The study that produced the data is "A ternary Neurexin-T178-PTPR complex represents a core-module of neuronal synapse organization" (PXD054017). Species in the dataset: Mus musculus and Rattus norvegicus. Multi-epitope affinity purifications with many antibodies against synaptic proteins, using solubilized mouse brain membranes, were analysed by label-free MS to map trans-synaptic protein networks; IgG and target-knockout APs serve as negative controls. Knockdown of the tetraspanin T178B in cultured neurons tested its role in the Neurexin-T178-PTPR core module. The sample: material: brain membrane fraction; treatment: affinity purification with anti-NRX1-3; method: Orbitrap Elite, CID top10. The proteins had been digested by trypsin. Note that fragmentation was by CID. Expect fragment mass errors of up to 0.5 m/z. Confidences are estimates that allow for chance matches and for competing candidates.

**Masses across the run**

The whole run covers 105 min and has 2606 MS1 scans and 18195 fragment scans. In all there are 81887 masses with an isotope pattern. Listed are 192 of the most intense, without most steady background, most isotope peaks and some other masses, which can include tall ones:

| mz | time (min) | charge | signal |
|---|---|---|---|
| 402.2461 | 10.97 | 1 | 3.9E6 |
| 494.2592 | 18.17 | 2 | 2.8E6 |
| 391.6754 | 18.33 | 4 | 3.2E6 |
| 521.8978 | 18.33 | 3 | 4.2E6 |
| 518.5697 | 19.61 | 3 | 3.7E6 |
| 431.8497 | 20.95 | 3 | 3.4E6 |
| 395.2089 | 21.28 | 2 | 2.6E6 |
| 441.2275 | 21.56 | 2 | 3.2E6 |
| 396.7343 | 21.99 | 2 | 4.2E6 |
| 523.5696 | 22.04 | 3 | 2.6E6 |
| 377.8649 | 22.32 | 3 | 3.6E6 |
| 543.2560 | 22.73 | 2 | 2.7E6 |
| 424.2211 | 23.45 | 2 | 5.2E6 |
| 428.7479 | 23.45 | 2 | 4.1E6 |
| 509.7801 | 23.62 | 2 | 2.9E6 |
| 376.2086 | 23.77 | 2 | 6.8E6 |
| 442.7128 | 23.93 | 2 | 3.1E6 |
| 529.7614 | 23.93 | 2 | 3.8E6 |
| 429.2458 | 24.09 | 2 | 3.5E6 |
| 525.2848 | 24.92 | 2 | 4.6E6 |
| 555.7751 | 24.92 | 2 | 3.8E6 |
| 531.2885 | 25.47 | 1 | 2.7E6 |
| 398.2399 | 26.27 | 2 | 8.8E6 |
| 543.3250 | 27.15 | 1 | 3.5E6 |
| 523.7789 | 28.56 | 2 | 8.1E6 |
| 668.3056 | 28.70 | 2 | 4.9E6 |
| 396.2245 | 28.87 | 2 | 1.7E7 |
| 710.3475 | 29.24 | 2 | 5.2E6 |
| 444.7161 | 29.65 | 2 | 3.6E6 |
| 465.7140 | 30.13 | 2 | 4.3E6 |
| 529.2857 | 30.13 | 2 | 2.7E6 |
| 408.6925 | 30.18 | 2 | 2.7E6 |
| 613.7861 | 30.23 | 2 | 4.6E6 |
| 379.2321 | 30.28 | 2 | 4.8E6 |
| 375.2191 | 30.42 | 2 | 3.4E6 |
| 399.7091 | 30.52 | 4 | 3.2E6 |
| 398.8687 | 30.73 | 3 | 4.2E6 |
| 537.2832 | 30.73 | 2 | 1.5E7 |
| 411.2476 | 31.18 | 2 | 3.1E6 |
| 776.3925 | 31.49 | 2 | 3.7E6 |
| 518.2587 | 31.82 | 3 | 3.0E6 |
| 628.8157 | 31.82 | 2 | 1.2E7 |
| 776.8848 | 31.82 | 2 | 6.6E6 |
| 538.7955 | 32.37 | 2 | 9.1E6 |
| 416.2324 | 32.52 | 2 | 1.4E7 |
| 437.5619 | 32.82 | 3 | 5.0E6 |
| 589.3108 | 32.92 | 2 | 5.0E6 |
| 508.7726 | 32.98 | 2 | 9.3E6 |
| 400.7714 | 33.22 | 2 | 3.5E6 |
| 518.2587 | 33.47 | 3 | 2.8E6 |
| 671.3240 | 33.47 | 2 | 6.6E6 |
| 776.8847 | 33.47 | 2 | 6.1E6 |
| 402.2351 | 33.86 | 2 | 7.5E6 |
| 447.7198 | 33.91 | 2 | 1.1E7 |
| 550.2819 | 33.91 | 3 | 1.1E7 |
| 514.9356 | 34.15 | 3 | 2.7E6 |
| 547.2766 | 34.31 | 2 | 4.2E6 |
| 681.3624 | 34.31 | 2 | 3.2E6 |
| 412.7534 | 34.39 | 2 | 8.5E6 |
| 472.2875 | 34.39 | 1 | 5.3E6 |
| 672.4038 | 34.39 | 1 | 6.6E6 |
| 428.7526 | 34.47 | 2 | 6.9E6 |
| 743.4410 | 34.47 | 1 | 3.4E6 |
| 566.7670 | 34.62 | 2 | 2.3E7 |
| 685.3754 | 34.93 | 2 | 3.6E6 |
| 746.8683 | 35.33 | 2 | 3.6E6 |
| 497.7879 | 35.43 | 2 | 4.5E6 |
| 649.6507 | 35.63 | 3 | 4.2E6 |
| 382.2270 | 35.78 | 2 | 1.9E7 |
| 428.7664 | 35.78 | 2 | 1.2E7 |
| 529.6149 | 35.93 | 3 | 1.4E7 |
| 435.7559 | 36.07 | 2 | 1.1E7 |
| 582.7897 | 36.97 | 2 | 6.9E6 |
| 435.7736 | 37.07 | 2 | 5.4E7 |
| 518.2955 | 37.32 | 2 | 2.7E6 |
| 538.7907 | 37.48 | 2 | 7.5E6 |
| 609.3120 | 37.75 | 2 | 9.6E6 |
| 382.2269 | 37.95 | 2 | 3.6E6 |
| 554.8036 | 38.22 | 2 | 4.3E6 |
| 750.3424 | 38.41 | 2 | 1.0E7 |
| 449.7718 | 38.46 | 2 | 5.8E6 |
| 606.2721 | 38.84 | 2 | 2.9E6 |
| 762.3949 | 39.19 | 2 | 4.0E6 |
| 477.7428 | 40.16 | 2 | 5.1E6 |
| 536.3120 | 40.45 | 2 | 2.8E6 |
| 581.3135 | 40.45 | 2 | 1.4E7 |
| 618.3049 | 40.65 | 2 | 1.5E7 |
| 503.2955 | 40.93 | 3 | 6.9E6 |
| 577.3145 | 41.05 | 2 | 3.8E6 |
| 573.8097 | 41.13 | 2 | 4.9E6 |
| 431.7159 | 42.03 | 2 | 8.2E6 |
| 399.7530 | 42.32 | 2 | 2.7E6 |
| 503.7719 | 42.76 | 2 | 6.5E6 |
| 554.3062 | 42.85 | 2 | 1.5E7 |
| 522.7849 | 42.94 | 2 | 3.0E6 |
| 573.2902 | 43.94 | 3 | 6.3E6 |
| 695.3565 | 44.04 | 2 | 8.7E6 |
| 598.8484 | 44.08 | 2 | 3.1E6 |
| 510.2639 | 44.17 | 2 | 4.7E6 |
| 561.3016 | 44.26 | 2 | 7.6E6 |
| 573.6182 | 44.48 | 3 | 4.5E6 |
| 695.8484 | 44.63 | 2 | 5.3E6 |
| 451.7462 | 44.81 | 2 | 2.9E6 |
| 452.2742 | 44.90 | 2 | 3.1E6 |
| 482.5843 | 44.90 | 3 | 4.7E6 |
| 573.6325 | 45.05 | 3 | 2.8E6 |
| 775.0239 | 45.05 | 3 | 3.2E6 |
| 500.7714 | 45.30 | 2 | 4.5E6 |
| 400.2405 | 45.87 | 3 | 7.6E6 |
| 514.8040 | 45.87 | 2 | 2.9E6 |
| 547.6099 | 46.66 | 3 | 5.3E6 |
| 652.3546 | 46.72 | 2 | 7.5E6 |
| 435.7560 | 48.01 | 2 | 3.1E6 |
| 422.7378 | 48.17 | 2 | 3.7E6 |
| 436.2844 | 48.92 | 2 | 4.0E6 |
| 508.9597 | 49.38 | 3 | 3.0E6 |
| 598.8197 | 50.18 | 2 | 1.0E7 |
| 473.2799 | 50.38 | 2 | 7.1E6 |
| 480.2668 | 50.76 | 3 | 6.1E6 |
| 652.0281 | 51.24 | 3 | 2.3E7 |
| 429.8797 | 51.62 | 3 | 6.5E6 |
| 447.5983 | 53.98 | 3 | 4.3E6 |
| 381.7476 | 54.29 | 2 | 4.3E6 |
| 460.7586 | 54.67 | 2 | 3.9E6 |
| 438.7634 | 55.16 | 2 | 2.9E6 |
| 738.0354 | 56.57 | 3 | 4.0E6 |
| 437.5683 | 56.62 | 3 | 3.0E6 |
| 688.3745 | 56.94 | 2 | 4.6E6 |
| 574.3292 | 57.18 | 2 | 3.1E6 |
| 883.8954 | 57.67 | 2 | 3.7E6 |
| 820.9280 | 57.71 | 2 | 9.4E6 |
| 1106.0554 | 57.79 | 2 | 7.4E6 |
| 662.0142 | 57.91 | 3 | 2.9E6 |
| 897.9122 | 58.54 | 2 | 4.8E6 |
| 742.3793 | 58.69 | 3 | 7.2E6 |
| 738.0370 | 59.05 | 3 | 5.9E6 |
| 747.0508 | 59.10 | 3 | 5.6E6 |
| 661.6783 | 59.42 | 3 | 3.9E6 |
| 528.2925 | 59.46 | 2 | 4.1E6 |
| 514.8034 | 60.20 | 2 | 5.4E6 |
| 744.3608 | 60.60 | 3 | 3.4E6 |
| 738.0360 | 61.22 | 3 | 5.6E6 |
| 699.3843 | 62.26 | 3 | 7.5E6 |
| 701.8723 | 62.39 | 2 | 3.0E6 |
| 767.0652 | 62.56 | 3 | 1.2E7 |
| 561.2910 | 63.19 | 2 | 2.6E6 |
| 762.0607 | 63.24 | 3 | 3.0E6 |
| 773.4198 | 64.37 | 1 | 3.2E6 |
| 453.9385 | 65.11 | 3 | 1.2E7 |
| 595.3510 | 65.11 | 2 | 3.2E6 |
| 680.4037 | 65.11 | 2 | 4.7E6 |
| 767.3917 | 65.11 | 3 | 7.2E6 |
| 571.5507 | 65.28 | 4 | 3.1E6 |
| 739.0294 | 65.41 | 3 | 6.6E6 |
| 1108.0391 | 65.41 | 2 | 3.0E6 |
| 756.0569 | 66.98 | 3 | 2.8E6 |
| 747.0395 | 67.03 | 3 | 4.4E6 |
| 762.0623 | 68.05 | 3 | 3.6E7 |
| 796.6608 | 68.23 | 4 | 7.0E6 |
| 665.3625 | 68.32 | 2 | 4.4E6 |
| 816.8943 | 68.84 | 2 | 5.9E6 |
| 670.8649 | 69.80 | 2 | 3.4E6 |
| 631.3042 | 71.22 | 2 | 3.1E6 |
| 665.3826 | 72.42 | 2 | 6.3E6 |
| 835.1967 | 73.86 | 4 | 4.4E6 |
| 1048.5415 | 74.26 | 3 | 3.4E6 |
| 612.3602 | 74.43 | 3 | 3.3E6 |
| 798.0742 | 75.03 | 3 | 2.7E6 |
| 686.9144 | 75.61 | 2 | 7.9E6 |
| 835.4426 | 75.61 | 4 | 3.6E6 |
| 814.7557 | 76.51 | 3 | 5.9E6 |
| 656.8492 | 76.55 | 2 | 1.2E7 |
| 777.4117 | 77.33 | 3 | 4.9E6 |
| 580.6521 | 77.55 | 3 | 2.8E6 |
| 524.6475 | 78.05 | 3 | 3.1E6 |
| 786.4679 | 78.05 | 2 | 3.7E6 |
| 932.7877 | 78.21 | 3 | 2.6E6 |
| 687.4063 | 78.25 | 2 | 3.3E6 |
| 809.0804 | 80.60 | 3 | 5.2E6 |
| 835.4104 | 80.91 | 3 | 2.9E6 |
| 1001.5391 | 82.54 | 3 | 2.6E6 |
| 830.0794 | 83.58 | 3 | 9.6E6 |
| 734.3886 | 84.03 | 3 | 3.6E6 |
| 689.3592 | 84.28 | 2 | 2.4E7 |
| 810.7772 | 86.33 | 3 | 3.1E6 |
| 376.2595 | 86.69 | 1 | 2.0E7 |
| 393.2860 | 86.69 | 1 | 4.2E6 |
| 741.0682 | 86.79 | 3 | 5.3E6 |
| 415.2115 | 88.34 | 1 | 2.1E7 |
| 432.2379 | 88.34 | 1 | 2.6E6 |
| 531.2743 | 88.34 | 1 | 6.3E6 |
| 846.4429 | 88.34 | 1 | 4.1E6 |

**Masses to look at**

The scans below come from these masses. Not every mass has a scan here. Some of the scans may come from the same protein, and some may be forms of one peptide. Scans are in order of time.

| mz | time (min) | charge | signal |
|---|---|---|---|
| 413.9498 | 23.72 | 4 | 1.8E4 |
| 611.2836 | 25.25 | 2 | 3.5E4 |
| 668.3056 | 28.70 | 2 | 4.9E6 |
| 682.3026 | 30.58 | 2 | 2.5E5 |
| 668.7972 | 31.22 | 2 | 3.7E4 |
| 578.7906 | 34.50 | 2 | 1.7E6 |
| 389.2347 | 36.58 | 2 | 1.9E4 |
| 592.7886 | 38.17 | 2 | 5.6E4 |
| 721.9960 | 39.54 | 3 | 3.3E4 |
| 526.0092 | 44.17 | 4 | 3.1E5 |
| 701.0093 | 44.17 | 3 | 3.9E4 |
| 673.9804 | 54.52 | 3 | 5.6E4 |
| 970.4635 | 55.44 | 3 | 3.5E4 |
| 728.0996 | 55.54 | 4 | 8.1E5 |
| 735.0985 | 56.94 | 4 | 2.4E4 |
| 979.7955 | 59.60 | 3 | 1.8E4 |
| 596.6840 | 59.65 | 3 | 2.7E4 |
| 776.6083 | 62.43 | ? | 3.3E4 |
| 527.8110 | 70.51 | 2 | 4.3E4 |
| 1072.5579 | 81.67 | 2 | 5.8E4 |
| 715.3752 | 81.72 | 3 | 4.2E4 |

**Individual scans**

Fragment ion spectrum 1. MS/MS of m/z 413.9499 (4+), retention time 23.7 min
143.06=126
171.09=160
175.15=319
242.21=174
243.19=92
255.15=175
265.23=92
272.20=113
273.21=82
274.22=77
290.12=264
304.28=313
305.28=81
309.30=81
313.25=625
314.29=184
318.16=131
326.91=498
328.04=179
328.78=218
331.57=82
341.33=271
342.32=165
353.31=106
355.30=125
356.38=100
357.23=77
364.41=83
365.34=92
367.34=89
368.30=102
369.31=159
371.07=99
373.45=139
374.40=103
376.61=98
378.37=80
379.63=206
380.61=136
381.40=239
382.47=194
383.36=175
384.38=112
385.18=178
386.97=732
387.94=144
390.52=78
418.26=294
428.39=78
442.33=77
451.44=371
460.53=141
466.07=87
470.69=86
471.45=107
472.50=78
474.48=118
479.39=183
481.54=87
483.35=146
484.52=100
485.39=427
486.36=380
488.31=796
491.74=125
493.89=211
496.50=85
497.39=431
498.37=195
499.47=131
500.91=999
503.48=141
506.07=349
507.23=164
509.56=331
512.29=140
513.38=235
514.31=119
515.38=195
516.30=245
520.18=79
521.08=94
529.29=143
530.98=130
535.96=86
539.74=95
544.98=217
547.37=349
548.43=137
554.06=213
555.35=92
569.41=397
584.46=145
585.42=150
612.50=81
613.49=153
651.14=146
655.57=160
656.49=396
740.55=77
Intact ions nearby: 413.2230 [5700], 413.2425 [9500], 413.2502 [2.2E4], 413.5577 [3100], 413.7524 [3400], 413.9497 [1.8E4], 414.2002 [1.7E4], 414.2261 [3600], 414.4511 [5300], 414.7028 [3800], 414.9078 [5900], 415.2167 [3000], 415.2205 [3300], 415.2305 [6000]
Interpretation: HSQYHVDGS[Dehydrated]LEKDR (confidence 40%); HSQYHVD[Dehydrated]GSLEKDR (confidence 30%); HSQYHVDGSLE[Dehydrated]KDR (confidence 15%); none of these (confidence 15%)
Peak assignments for the leading candidate:
175.15	y1
272.20	y2-18
290.12	y2
418.26	y3
442.33	y8-18^2+
451.44	y8^2+
497.39	b9^2+
500.91	y9^2+
506.07	y13^3+
516.30	b4
529.29	y4-18
547.37	y4
548.43	y4 M+1
569.41	y10^2+

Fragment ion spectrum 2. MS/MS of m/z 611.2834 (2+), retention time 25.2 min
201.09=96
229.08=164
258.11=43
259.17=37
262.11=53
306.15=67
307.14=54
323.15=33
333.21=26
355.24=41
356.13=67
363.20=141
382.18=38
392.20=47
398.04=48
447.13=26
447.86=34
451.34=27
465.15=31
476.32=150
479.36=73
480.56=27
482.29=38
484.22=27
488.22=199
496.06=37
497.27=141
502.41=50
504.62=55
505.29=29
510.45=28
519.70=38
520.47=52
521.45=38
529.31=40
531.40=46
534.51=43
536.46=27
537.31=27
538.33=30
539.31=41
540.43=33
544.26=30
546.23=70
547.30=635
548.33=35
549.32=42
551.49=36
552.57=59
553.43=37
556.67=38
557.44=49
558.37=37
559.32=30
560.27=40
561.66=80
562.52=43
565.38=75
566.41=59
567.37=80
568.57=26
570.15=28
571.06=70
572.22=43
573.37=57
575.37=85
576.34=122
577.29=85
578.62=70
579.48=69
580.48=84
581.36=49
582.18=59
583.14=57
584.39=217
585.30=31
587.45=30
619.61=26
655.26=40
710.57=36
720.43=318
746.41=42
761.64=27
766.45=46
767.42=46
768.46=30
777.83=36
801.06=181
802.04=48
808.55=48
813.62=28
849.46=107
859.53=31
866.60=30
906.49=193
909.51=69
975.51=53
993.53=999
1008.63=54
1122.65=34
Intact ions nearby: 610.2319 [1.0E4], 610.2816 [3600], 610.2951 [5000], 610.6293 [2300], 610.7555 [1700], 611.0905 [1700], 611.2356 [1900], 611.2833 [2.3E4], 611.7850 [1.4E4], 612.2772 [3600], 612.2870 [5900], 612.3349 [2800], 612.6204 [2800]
Interpretation: VESGEDELTSR (confidence 99%)
Peak assignments:
201.09	a2
229.08	b2
355.24	b4-18
363.20	y3
476.32	y4
484.22	b5-18
488.22	y9-18^2+
497.27	y9^2+
587.45	y5-18
720.43	y6
746.41	b7
849.46	y7
906.49	y8
975.51	y9-18
993.53	y9
1122.65	y10

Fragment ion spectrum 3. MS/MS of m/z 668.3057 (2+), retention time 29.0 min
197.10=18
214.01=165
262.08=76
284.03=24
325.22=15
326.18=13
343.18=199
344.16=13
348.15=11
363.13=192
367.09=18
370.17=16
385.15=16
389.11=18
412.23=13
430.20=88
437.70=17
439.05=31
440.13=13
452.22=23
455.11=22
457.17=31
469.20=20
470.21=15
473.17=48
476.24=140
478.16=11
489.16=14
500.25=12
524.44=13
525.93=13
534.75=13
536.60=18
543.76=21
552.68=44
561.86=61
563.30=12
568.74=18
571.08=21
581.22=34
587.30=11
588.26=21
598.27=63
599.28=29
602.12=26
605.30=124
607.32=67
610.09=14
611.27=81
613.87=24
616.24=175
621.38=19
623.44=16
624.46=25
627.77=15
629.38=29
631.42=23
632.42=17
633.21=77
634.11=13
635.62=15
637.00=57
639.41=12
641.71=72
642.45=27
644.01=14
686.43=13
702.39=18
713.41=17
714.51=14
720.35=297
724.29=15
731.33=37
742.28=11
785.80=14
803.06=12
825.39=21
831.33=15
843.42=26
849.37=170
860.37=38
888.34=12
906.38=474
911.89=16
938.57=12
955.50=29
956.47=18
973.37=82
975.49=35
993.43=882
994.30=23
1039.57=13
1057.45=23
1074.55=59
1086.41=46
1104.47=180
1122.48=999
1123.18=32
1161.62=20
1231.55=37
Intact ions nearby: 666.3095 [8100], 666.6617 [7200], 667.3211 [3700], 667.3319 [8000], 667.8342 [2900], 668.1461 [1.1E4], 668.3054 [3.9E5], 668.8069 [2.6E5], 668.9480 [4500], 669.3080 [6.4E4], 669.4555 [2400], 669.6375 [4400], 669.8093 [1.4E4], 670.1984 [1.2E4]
Relative to scan 2, the neutral mass is about 114.04 Da heavier. Recurring here: scan 2's y3, y4, y6, y7, y8, y9 and y10. Moved by the same mass: that scan's b2 to 343.18 (b3 here), b7 to 860.37 (b8 here).
Interpretation: NVESGEDELTSR (confidence 99%)
Peak assignments:
214.01	b2
262.08	y2
343.18	b3
363.13	y3
430.20	b4
469.20	b5-18
476.24	y4
561.86	y10^2+
598.27	b6-18
605.30	y5
611.27	y11^2+
616.24	b6
720.35	y6
731.33	b7
843.42	b8-17
849.37	y7
860.37	b8
906.38	y8
955.50	b9-18
956.47	b9-18 M+1
973.37	b9
975.49	y9-18
993.43	y9
994.30	y9 M+1
1057.45	b10-17
1074.55	b10
1104.47	y10-18
1122.48	y10

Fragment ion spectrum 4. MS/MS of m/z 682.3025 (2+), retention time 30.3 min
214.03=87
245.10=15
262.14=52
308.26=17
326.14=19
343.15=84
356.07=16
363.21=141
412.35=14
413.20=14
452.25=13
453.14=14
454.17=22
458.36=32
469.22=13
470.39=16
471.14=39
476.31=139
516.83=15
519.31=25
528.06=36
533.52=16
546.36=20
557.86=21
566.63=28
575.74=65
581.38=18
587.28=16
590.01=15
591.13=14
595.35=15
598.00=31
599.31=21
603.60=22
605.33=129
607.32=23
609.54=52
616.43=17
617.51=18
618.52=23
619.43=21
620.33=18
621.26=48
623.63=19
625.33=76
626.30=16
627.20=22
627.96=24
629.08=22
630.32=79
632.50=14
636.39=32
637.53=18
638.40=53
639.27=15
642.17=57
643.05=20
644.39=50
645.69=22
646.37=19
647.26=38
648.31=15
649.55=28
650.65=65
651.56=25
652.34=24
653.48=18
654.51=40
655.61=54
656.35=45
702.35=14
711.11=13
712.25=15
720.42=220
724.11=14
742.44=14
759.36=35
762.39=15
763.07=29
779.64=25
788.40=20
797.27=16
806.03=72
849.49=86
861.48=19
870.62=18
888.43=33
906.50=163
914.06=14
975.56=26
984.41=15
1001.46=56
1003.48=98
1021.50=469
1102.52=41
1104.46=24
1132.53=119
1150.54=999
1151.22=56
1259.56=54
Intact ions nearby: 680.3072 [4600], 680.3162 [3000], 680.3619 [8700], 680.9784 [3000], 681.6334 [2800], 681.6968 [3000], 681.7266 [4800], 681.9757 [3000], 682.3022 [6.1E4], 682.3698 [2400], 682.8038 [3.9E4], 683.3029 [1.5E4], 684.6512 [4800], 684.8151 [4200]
Relative to scan 3, the neutral mass is about 27.99 Da heavier. The peaks in common include scan 3's b3, y2, y3, y4, y5, y6, y7 and y8. Moved by the same mass: that scan's b6 to 644.39, b7 to 759.36, b9 to 1001.46, b10 to 1102.52, y9 to 1021.50.
Interpretation: NVES[Formyl]GEDELTSR (confidence 90%)
Peak assignments:
214.03	b2
262.14	y2
343.15	b3
363.21	y3
476.31	y4
605.33	y5
625.33	y11^2+
627.20	b6-17
644.39	b6
720.42	y6
759.36	b7
849.49	y7
906.50	y8
1001.46	b9
1003.48	y9-18
1021.50	y9
1102.52	b10
1132.53	y10-18
1150.54	y10

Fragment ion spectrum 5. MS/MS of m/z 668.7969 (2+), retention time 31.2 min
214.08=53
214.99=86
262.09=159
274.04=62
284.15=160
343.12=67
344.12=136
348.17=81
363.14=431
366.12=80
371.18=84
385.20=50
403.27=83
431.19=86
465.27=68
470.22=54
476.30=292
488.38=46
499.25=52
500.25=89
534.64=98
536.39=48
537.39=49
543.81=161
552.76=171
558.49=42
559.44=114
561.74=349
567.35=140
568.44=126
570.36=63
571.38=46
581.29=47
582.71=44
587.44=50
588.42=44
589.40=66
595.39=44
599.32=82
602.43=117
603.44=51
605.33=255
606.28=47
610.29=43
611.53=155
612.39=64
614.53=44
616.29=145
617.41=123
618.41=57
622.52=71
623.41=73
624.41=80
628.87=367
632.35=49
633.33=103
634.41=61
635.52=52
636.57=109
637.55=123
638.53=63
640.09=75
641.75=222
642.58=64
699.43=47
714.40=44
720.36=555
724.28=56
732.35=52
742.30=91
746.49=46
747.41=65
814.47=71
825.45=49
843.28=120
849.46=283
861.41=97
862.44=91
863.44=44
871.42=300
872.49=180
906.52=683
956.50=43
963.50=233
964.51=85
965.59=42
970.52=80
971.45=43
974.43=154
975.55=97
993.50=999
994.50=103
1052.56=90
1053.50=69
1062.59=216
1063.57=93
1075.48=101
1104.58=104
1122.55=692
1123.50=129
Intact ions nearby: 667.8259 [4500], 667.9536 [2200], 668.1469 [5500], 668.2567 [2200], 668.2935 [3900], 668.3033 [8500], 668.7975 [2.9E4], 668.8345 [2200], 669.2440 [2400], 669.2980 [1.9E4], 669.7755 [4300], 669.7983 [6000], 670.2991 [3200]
Compared with scan 3, this peptide measures about 0.98 Da heavier. Recurring here: that scan's y5, y6, y7, y8, y9, y10, y10^2+ and y11^2+.
Interpretation: N[Deamidated]VESGEDELTSR (confidence 98%)
Peak assignments:
214.99	b2
262.09	y2
344.12	b3
363.14	y3
403.27	a4
431.19	b4
470.22	b5-18
476.30	y4
561.74	y10^2+
599.32	b6-18
605.33	y5
606.28	y5 M+1
611.53	y11^2+
720.36	y6
732.35	b7
843.28	b8-18
849.46	y7
861.41	b8
906.52	y8
974.43	b9
975.55	b9 M+1
993.50	y9
994.50	y9 M+1
1075.48	b10
1122.55	y10
1123.50	y10 M+1

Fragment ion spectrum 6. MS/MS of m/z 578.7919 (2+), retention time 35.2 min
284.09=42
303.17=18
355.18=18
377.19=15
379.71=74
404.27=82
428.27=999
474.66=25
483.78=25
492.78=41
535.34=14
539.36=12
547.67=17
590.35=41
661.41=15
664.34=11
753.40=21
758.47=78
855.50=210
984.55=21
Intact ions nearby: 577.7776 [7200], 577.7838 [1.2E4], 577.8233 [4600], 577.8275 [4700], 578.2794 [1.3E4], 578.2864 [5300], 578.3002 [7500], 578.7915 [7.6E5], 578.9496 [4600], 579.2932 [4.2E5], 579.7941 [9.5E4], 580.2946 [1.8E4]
Interpretation: ATEPPAWTGAR (confidence 99%)
Peak assignments:
284.09	b3-18
303.17	y3
379.71	y7^2+
404.27	y4
428.27	y8^2+
483.78	y9-18^2+
492.78	y9^2+
590.35	y5
753.40	b7
758.47	y7
855.50	y8
984.55	y9

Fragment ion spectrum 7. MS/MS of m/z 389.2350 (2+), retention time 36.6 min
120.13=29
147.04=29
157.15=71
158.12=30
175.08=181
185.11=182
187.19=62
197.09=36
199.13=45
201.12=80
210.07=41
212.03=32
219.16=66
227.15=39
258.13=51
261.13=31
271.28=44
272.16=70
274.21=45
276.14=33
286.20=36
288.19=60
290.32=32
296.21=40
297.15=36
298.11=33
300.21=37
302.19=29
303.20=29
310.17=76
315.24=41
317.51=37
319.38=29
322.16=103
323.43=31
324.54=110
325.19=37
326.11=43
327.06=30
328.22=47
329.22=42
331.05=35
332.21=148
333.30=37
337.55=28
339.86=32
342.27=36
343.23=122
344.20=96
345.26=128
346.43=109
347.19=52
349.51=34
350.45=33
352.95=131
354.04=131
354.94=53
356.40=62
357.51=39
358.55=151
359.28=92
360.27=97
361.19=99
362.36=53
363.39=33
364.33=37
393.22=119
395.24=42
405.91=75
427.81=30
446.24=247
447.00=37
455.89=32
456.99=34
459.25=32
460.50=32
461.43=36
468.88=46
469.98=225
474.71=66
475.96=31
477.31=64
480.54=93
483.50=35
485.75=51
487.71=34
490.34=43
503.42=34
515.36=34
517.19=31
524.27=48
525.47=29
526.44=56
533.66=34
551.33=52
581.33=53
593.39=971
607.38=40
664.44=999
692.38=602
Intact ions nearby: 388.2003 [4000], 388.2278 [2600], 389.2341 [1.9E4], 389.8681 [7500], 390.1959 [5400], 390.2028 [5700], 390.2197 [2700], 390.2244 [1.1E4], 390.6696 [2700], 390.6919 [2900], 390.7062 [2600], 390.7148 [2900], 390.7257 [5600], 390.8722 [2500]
Interpretation: AISAFLR (confidence 90%)
Peak assignments:
120.13	immonium F
175.08	y1
185.11	b2
272.16	b3
288.19	y2
325.19	b4-18
343.23	b4
354.04	y6^2+
490.34	b5
593.39	y5

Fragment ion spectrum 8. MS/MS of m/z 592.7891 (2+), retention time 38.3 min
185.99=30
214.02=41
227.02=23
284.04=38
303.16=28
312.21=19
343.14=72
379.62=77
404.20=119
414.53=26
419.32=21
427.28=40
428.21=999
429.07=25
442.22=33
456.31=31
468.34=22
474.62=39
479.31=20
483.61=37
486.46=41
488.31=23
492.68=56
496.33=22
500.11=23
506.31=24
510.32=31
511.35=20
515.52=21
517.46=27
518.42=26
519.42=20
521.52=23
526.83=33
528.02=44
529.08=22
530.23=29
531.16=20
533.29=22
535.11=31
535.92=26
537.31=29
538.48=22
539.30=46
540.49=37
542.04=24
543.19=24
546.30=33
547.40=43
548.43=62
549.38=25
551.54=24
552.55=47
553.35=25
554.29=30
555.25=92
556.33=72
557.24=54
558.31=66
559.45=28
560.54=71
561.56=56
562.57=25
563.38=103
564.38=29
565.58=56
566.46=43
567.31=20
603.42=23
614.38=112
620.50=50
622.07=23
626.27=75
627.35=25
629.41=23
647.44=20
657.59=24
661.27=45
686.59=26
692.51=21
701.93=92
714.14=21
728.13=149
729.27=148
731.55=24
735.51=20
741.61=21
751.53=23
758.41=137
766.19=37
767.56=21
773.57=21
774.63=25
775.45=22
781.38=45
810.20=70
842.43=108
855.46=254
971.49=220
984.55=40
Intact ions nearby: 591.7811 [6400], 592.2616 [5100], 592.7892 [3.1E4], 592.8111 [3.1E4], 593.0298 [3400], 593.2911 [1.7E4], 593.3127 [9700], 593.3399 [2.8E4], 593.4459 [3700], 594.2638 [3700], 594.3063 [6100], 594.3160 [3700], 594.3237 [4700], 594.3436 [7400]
Compared with scan 6, the neutral mass is about 27.99 Da heavier. The peaks in common include that scan's y3, y4, y7, y8, y8^2+ and y9. Moved by the same mass: that scan's b7 to 781.38.
Interpretation: [Formyl]-ATEPPAWTGAR (confidence 75%); AT[Formyl]EPPAWTGAR (confidence 10%)
Peak assignments for the leading candidate:
303.16	y3
312.21	b3-18
404.20	y4
427.28	b4
428.21	y8^2+
506.31	b5-18
661.27	y6
758.41	y7
781.38	b7
855.46	y8
984.55	y9

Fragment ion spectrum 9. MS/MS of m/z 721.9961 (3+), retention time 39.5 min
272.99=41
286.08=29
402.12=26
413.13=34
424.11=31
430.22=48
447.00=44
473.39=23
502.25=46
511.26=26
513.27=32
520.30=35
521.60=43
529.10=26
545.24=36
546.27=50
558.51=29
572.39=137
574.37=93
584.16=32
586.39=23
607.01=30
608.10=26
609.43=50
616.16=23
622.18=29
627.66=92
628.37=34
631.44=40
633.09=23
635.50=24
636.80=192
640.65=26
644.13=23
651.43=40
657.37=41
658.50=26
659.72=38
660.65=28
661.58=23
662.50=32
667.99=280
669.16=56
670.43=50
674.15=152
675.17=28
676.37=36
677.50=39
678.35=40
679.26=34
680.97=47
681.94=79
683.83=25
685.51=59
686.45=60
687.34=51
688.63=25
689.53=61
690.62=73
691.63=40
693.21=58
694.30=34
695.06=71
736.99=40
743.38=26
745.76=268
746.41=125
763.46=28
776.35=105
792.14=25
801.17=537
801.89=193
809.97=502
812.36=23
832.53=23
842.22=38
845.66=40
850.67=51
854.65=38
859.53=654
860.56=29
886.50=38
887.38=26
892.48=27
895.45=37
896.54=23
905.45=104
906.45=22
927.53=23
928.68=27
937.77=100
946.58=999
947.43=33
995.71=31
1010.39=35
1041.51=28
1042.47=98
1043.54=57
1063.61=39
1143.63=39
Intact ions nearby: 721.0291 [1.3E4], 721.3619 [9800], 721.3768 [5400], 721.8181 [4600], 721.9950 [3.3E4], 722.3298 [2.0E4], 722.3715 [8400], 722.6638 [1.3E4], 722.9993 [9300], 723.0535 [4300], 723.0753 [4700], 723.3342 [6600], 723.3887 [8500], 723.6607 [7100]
Interpretation: SGQC[Propionamide]VQAFETHESDVNSVR (confidence 90%)
Peak assignments:
546.27	b5
572.39	y10^2+
574.37	y5
636.80	y11^2+
674.15	y17^3+ or b6
745.76	y13^2+
776.35	y7
801.17	y14-18^2+
809.97	y14^2+
859.53	y15^2+
892.48	b8
905.45	y8
906.45	y8 M+1
946.58	y16^2+
1042.47	y9
1043.54	y9 M+1
1143.63	y10

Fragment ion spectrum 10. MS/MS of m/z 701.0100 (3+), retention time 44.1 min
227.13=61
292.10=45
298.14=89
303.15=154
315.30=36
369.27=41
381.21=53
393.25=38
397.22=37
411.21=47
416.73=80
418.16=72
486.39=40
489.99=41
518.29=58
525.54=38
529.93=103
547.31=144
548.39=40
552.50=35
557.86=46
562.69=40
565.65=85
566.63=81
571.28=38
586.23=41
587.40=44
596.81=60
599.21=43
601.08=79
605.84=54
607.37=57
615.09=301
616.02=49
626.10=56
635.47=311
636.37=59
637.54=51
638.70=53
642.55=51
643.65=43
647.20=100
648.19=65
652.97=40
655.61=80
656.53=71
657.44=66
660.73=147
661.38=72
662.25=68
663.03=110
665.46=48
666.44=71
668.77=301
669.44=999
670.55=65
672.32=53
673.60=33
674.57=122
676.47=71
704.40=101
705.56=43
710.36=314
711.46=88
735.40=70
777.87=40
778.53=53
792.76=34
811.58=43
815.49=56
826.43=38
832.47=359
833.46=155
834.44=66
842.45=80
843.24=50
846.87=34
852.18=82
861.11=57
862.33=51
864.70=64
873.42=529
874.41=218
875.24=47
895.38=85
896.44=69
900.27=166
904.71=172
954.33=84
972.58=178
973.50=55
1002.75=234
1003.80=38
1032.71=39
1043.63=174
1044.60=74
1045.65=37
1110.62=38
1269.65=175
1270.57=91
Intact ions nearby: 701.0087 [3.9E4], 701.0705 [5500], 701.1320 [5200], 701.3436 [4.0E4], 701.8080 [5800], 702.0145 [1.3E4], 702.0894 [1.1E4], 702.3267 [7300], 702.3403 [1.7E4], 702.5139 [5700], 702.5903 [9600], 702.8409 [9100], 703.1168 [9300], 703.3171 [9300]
Interpretation: PPVSHWKPEAVYYEDGAR (confidence 99%)
Peak assignments:
303.15	y3
381.21	b4
416.73	b7^2+
418.16	y4
518.29	b5
529.93	b9^2+
547.31	y5
548.39	y5 M+1
565.65	b10^2+
615.09	b11^2+
635.47	y11^2+
668.77	y17^3+
704.40	b6
705.56	b6 M+1
710.36	y6
711.46	y6 M+1
815.49	b7-17
832.47	b7
833.46	b7 M+1
842.45	b14^2+
852.18	y14-18^2+
861.11	y14^2+
873.42	y7
874.41	y7 M+1
900.27	b15^2+
904.71	y15^2+
972.58	y8
973.50	y8 M+1
1002.75	y17^2+
1043.63	y9
1044.60	y9 M+1
1269.65	y11
1270.57	y11 M+1

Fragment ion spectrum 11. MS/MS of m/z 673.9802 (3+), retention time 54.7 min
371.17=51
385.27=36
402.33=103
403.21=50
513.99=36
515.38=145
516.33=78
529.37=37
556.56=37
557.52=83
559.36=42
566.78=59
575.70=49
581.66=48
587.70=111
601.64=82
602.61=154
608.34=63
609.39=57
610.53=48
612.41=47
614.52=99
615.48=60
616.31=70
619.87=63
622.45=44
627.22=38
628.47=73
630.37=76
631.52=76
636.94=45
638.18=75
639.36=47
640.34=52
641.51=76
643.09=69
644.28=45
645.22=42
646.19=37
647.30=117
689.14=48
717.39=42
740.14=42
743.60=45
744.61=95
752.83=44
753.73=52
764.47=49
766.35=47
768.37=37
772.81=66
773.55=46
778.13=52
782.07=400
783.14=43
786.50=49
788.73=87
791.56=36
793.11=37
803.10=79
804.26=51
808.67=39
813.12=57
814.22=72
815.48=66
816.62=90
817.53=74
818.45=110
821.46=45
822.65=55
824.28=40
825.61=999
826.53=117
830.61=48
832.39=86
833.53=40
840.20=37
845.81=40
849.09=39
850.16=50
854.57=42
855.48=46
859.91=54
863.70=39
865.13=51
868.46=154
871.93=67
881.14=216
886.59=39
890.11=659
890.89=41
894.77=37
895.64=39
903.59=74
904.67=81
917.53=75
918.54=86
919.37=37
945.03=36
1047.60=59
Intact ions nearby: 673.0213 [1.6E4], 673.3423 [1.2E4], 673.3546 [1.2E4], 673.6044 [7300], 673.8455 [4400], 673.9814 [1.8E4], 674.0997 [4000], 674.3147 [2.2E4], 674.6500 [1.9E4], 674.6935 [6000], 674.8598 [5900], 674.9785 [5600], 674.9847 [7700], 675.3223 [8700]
Interpretation: [Formyl]-NVESGEDELTSRLDHYK (confidence 85%); none of these (confidence 15%)
Peak assignments:
371.17	b3
515.38	b5
744.61	y12-18^2+
782.07	y13^2+
816.62	y14-18^2+
825.61	y14^2+
881.14	y15-18^2+
890.11	y15^2+
918.54	y7
919.37	y7 M+1

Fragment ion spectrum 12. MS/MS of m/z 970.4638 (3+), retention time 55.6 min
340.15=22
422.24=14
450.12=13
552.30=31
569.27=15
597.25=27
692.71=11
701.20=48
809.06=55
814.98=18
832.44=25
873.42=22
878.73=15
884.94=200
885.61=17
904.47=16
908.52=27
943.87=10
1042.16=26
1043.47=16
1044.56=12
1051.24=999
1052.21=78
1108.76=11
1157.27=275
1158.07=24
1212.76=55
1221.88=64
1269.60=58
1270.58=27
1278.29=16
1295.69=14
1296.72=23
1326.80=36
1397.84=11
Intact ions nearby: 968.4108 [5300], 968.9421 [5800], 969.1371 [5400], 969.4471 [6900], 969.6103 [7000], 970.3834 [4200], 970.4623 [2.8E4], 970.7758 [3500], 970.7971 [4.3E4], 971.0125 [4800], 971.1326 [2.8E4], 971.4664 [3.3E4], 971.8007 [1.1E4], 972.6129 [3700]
Relative to scan 10, the neutral mass is about 808.36 Da heavier. Recurring here: that scan's y7, y9 and y11.
Interpretation: EGAPIEPDPPVSHWKPEAVYYEDGAR (confidence 90%)
Peak assignments:
597.25	b6
701.20	y18^3+
873.42	y7
884.94	y23^3+
908.52	y24^3+
1042.16	y18-18^2+
1043.47	y9
1044.56	y9 M+1
1051.24	y18^2+
1157.27	y20^2+
1212.76	y21-18^2+
1221.88	y21^2+
1269.60	y11
1270.58	y11 M+1

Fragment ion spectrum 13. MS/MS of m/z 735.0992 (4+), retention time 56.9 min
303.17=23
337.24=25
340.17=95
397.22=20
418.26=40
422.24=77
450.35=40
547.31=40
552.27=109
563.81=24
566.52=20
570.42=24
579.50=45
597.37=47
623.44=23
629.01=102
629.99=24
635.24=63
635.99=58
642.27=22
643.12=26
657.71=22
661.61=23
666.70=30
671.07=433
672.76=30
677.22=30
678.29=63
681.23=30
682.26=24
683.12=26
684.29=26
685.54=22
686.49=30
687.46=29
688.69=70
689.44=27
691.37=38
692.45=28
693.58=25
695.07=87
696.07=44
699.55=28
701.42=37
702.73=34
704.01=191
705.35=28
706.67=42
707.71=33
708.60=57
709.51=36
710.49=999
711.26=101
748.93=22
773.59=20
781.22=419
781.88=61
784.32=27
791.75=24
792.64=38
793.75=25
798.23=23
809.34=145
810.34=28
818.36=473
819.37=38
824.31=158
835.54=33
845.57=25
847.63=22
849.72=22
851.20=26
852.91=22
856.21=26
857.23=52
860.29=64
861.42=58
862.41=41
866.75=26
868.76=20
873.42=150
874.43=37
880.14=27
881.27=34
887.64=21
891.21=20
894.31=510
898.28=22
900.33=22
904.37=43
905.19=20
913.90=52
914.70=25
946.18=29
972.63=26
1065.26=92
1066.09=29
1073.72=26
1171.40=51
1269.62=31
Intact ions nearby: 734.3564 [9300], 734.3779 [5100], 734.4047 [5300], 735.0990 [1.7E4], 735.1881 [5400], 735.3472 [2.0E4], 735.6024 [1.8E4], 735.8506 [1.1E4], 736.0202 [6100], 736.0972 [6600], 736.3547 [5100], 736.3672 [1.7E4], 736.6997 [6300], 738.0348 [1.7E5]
Interpretation: unidentified

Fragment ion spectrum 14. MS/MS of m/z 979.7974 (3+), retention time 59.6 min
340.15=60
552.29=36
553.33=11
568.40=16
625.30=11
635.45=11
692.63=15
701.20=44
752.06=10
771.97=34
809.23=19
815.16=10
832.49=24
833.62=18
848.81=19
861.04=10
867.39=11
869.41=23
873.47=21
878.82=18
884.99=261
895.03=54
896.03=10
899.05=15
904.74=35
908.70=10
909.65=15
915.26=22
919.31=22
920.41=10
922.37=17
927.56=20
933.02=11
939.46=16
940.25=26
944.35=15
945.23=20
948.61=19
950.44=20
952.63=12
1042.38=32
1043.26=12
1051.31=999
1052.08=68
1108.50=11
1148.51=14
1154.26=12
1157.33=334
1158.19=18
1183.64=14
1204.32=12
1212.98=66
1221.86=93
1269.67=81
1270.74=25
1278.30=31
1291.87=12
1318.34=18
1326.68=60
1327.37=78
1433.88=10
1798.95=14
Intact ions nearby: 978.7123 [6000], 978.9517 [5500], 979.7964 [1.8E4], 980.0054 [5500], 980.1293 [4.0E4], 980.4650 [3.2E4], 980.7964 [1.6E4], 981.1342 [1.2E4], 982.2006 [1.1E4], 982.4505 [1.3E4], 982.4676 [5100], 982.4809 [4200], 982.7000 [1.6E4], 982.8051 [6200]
Interpretation: [Formyl]-EGAPIEPDPPVSHWKPEAVYYEDGAR (confidence 35%); none of these (confidence 65%)
Peak assignments:
701.20	y18^3+
771.97	y20^3+
873.47	y7
884.99	y23^3+
904.74	y15^2+
1051.31	y18^2+
1157.33	y20^2+
1221.86	y21^2+
1269.67	y11
1270.74	y11 M+1
1278.30	y22^2+
1326.68	y23^2+

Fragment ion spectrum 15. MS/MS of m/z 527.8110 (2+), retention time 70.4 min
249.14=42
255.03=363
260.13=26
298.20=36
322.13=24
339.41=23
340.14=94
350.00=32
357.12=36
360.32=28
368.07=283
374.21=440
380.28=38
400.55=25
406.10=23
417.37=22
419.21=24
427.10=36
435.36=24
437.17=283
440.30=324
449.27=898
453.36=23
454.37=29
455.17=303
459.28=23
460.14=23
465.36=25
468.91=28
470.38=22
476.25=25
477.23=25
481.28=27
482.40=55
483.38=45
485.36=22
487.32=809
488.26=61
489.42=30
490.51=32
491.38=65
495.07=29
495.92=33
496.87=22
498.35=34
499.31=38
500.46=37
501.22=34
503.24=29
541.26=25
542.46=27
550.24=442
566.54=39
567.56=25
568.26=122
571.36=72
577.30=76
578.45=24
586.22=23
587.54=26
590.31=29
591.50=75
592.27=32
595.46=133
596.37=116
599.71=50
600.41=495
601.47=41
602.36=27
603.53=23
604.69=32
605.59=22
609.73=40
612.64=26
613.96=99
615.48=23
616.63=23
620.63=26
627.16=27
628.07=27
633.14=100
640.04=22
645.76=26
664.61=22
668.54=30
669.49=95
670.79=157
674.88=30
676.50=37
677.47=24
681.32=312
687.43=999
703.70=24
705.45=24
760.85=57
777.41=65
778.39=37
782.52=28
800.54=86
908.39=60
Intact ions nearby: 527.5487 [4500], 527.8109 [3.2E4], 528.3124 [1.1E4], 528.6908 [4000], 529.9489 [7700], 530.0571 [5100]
Interpretation: [Formyl]-EPLSLINLK (confidence 90%)
Peak assignments:
255.03	b2
260.13	y2
340.14	a3
368.07	b3
374.21	y3
437.17	b4-18
449.27	y8^2+
455.17	b4
487.32	y4
488.26	y4 M+1
550.24	b5-18
568.26	b5
600.41	y5
601.47	y5 M+1
669.49	y6-18
681.32	b6
687.43	y6
777.41	b7-18
782.52	y7-18
800.54	y7
908.39	b8

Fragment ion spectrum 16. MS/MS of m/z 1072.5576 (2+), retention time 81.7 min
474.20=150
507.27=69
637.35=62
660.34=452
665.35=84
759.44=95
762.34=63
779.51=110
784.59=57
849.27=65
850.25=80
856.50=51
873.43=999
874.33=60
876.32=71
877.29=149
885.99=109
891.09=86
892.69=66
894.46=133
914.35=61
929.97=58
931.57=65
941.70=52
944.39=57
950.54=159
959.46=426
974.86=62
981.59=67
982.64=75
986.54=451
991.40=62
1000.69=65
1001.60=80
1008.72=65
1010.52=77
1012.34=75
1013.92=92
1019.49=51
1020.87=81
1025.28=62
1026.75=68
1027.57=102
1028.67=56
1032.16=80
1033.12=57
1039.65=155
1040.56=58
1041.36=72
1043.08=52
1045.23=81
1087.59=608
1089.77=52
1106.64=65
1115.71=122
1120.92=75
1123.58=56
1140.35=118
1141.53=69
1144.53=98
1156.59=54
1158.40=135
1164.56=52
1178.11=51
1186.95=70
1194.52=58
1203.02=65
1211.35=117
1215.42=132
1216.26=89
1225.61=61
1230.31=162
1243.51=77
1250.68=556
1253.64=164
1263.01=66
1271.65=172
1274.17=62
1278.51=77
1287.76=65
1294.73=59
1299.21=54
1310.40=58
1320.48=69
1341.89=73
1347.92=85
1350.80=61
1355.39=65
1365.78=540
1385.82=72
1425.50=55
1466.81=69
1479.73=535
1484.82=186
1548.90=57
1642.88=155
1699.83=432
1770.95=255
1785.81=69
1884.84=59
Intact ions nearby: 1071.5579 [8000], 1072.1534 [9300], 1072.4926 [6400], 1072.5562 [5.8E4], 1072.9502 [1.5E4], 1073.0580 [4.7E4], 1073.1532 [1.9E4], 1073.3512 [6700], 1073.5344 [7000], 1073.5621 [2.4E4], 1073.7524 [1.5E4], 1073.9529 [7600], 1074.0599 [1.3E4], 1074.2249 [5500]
Interpretation: LLFAGYNDYTINVWDVLK (confidence 99%)
Peak assignments:
474.20	y4
637.35	a6
660.34	y5
665.35	b6
759.44	y6
762.34	b7-17
779.51	b7
856.50	y7-17
873.43	y7
874.33	y7 M+1
876.32	b8-18
885.99	y15^2+
894.46	b8
950.54	y16-18^2+
959.46	y16^2+
986.54	y8
1087.59	y9
1158.40	b10
1250.68	y10
1253.64	b11-18
1271.65	b11
1365.78	y11
1385.82	b12
1466.81	b13-18
1479.73	y12
1484.82	b13
1642.88	y13
1699.83	y14
1770.95	y15
1785.81	b15
1884.84	b16

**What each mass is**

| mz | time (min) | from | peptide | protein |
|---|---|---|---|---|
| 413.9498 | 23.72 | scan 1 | HSQYHVDGS[Dehydrated]LEKDR (site uncertain) | Pgam5 |
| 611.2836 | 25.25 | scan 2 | VESGEDELTSR | Pgam5 |
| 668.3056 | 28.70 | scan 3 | NVESGEDELTSR | Pgam5 |
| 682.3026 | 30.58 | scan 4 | NVES[Formyl]GEDELTSR | Pgam5 |
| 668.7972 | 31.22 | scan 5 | N[Deamidated]VESGEDELTSR | Pgam5 |
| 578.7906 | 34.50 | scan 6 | ATEPPAWTGAR | Pgam5 |
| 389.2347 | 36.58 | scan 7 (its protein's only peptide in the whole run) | AISAFLR | Mei1 (rests on one peptide) |
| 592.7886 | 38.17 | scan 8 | [Formyl]-ATEPPAWTGAR (site uncertain) | Pgam5 |
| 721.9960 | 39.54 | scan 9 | SGQC[Propionamide]VQAFETHESDVNSVR | Gnb5 |
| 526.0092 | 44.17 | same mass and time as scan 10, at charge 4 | PPVSHWKPEAVYYEDGAR | a variant or close relative of Pgam5 |
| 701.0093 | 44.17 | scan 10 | PPVSHWKPEAVYYEDGAR | a variant or close relative of Pgam5 |
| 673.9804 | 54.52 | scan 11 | [Formyl]-NVESGEDELTSRLDHYK | Pgam5 |
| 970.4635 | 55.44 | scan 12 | EGAPIEPDPPVSHWKPEAVYYEDGAR | a variant or close relative of Pgam5 |
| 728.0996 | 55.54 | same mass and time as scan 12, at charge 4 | EGAPIEPDPPVSHWKPEAVYYEDGAR | a variant or close relative of Pgam5 |
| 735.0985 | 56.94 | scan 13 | unassigned | - |
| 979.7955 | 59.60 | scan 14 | [Formyl]-EGAPIEPDPPVSHWKPEAVYYEDGAR (only a guess) | a variant or close relative of Pgam5, if the peptide is right |
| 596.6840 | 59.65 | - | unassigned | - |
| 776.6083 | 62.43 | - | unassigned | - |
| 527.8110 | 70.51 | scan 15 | [Formyl]-EPLSLINLK | Pgam5 |
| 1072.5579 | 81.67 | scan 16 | LLFAGYNDYTINVWDVLK | Gnb5 |
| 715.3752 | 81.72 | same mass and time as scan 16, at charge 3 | LLFAGYNDYTINVWDVLK | Gnb5 |

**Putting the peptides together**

- Scans 1, 2, 3, 4, 5, 6, 8, 10, 11, 12 and 15: 8 peptides of Serine/threonine-protein phosphatase PGAM5, mitochondrial (Pgam5, Q8BX10) or of its close relatives. Scan 14 may belong here too.
- Scans 9 and 16: 2 peptides of Guanine nucleotide-binding protein subunit beta-5 (Gnb5, P62881). These scans cover residues 270-288 and 339-356 of its 395 residues.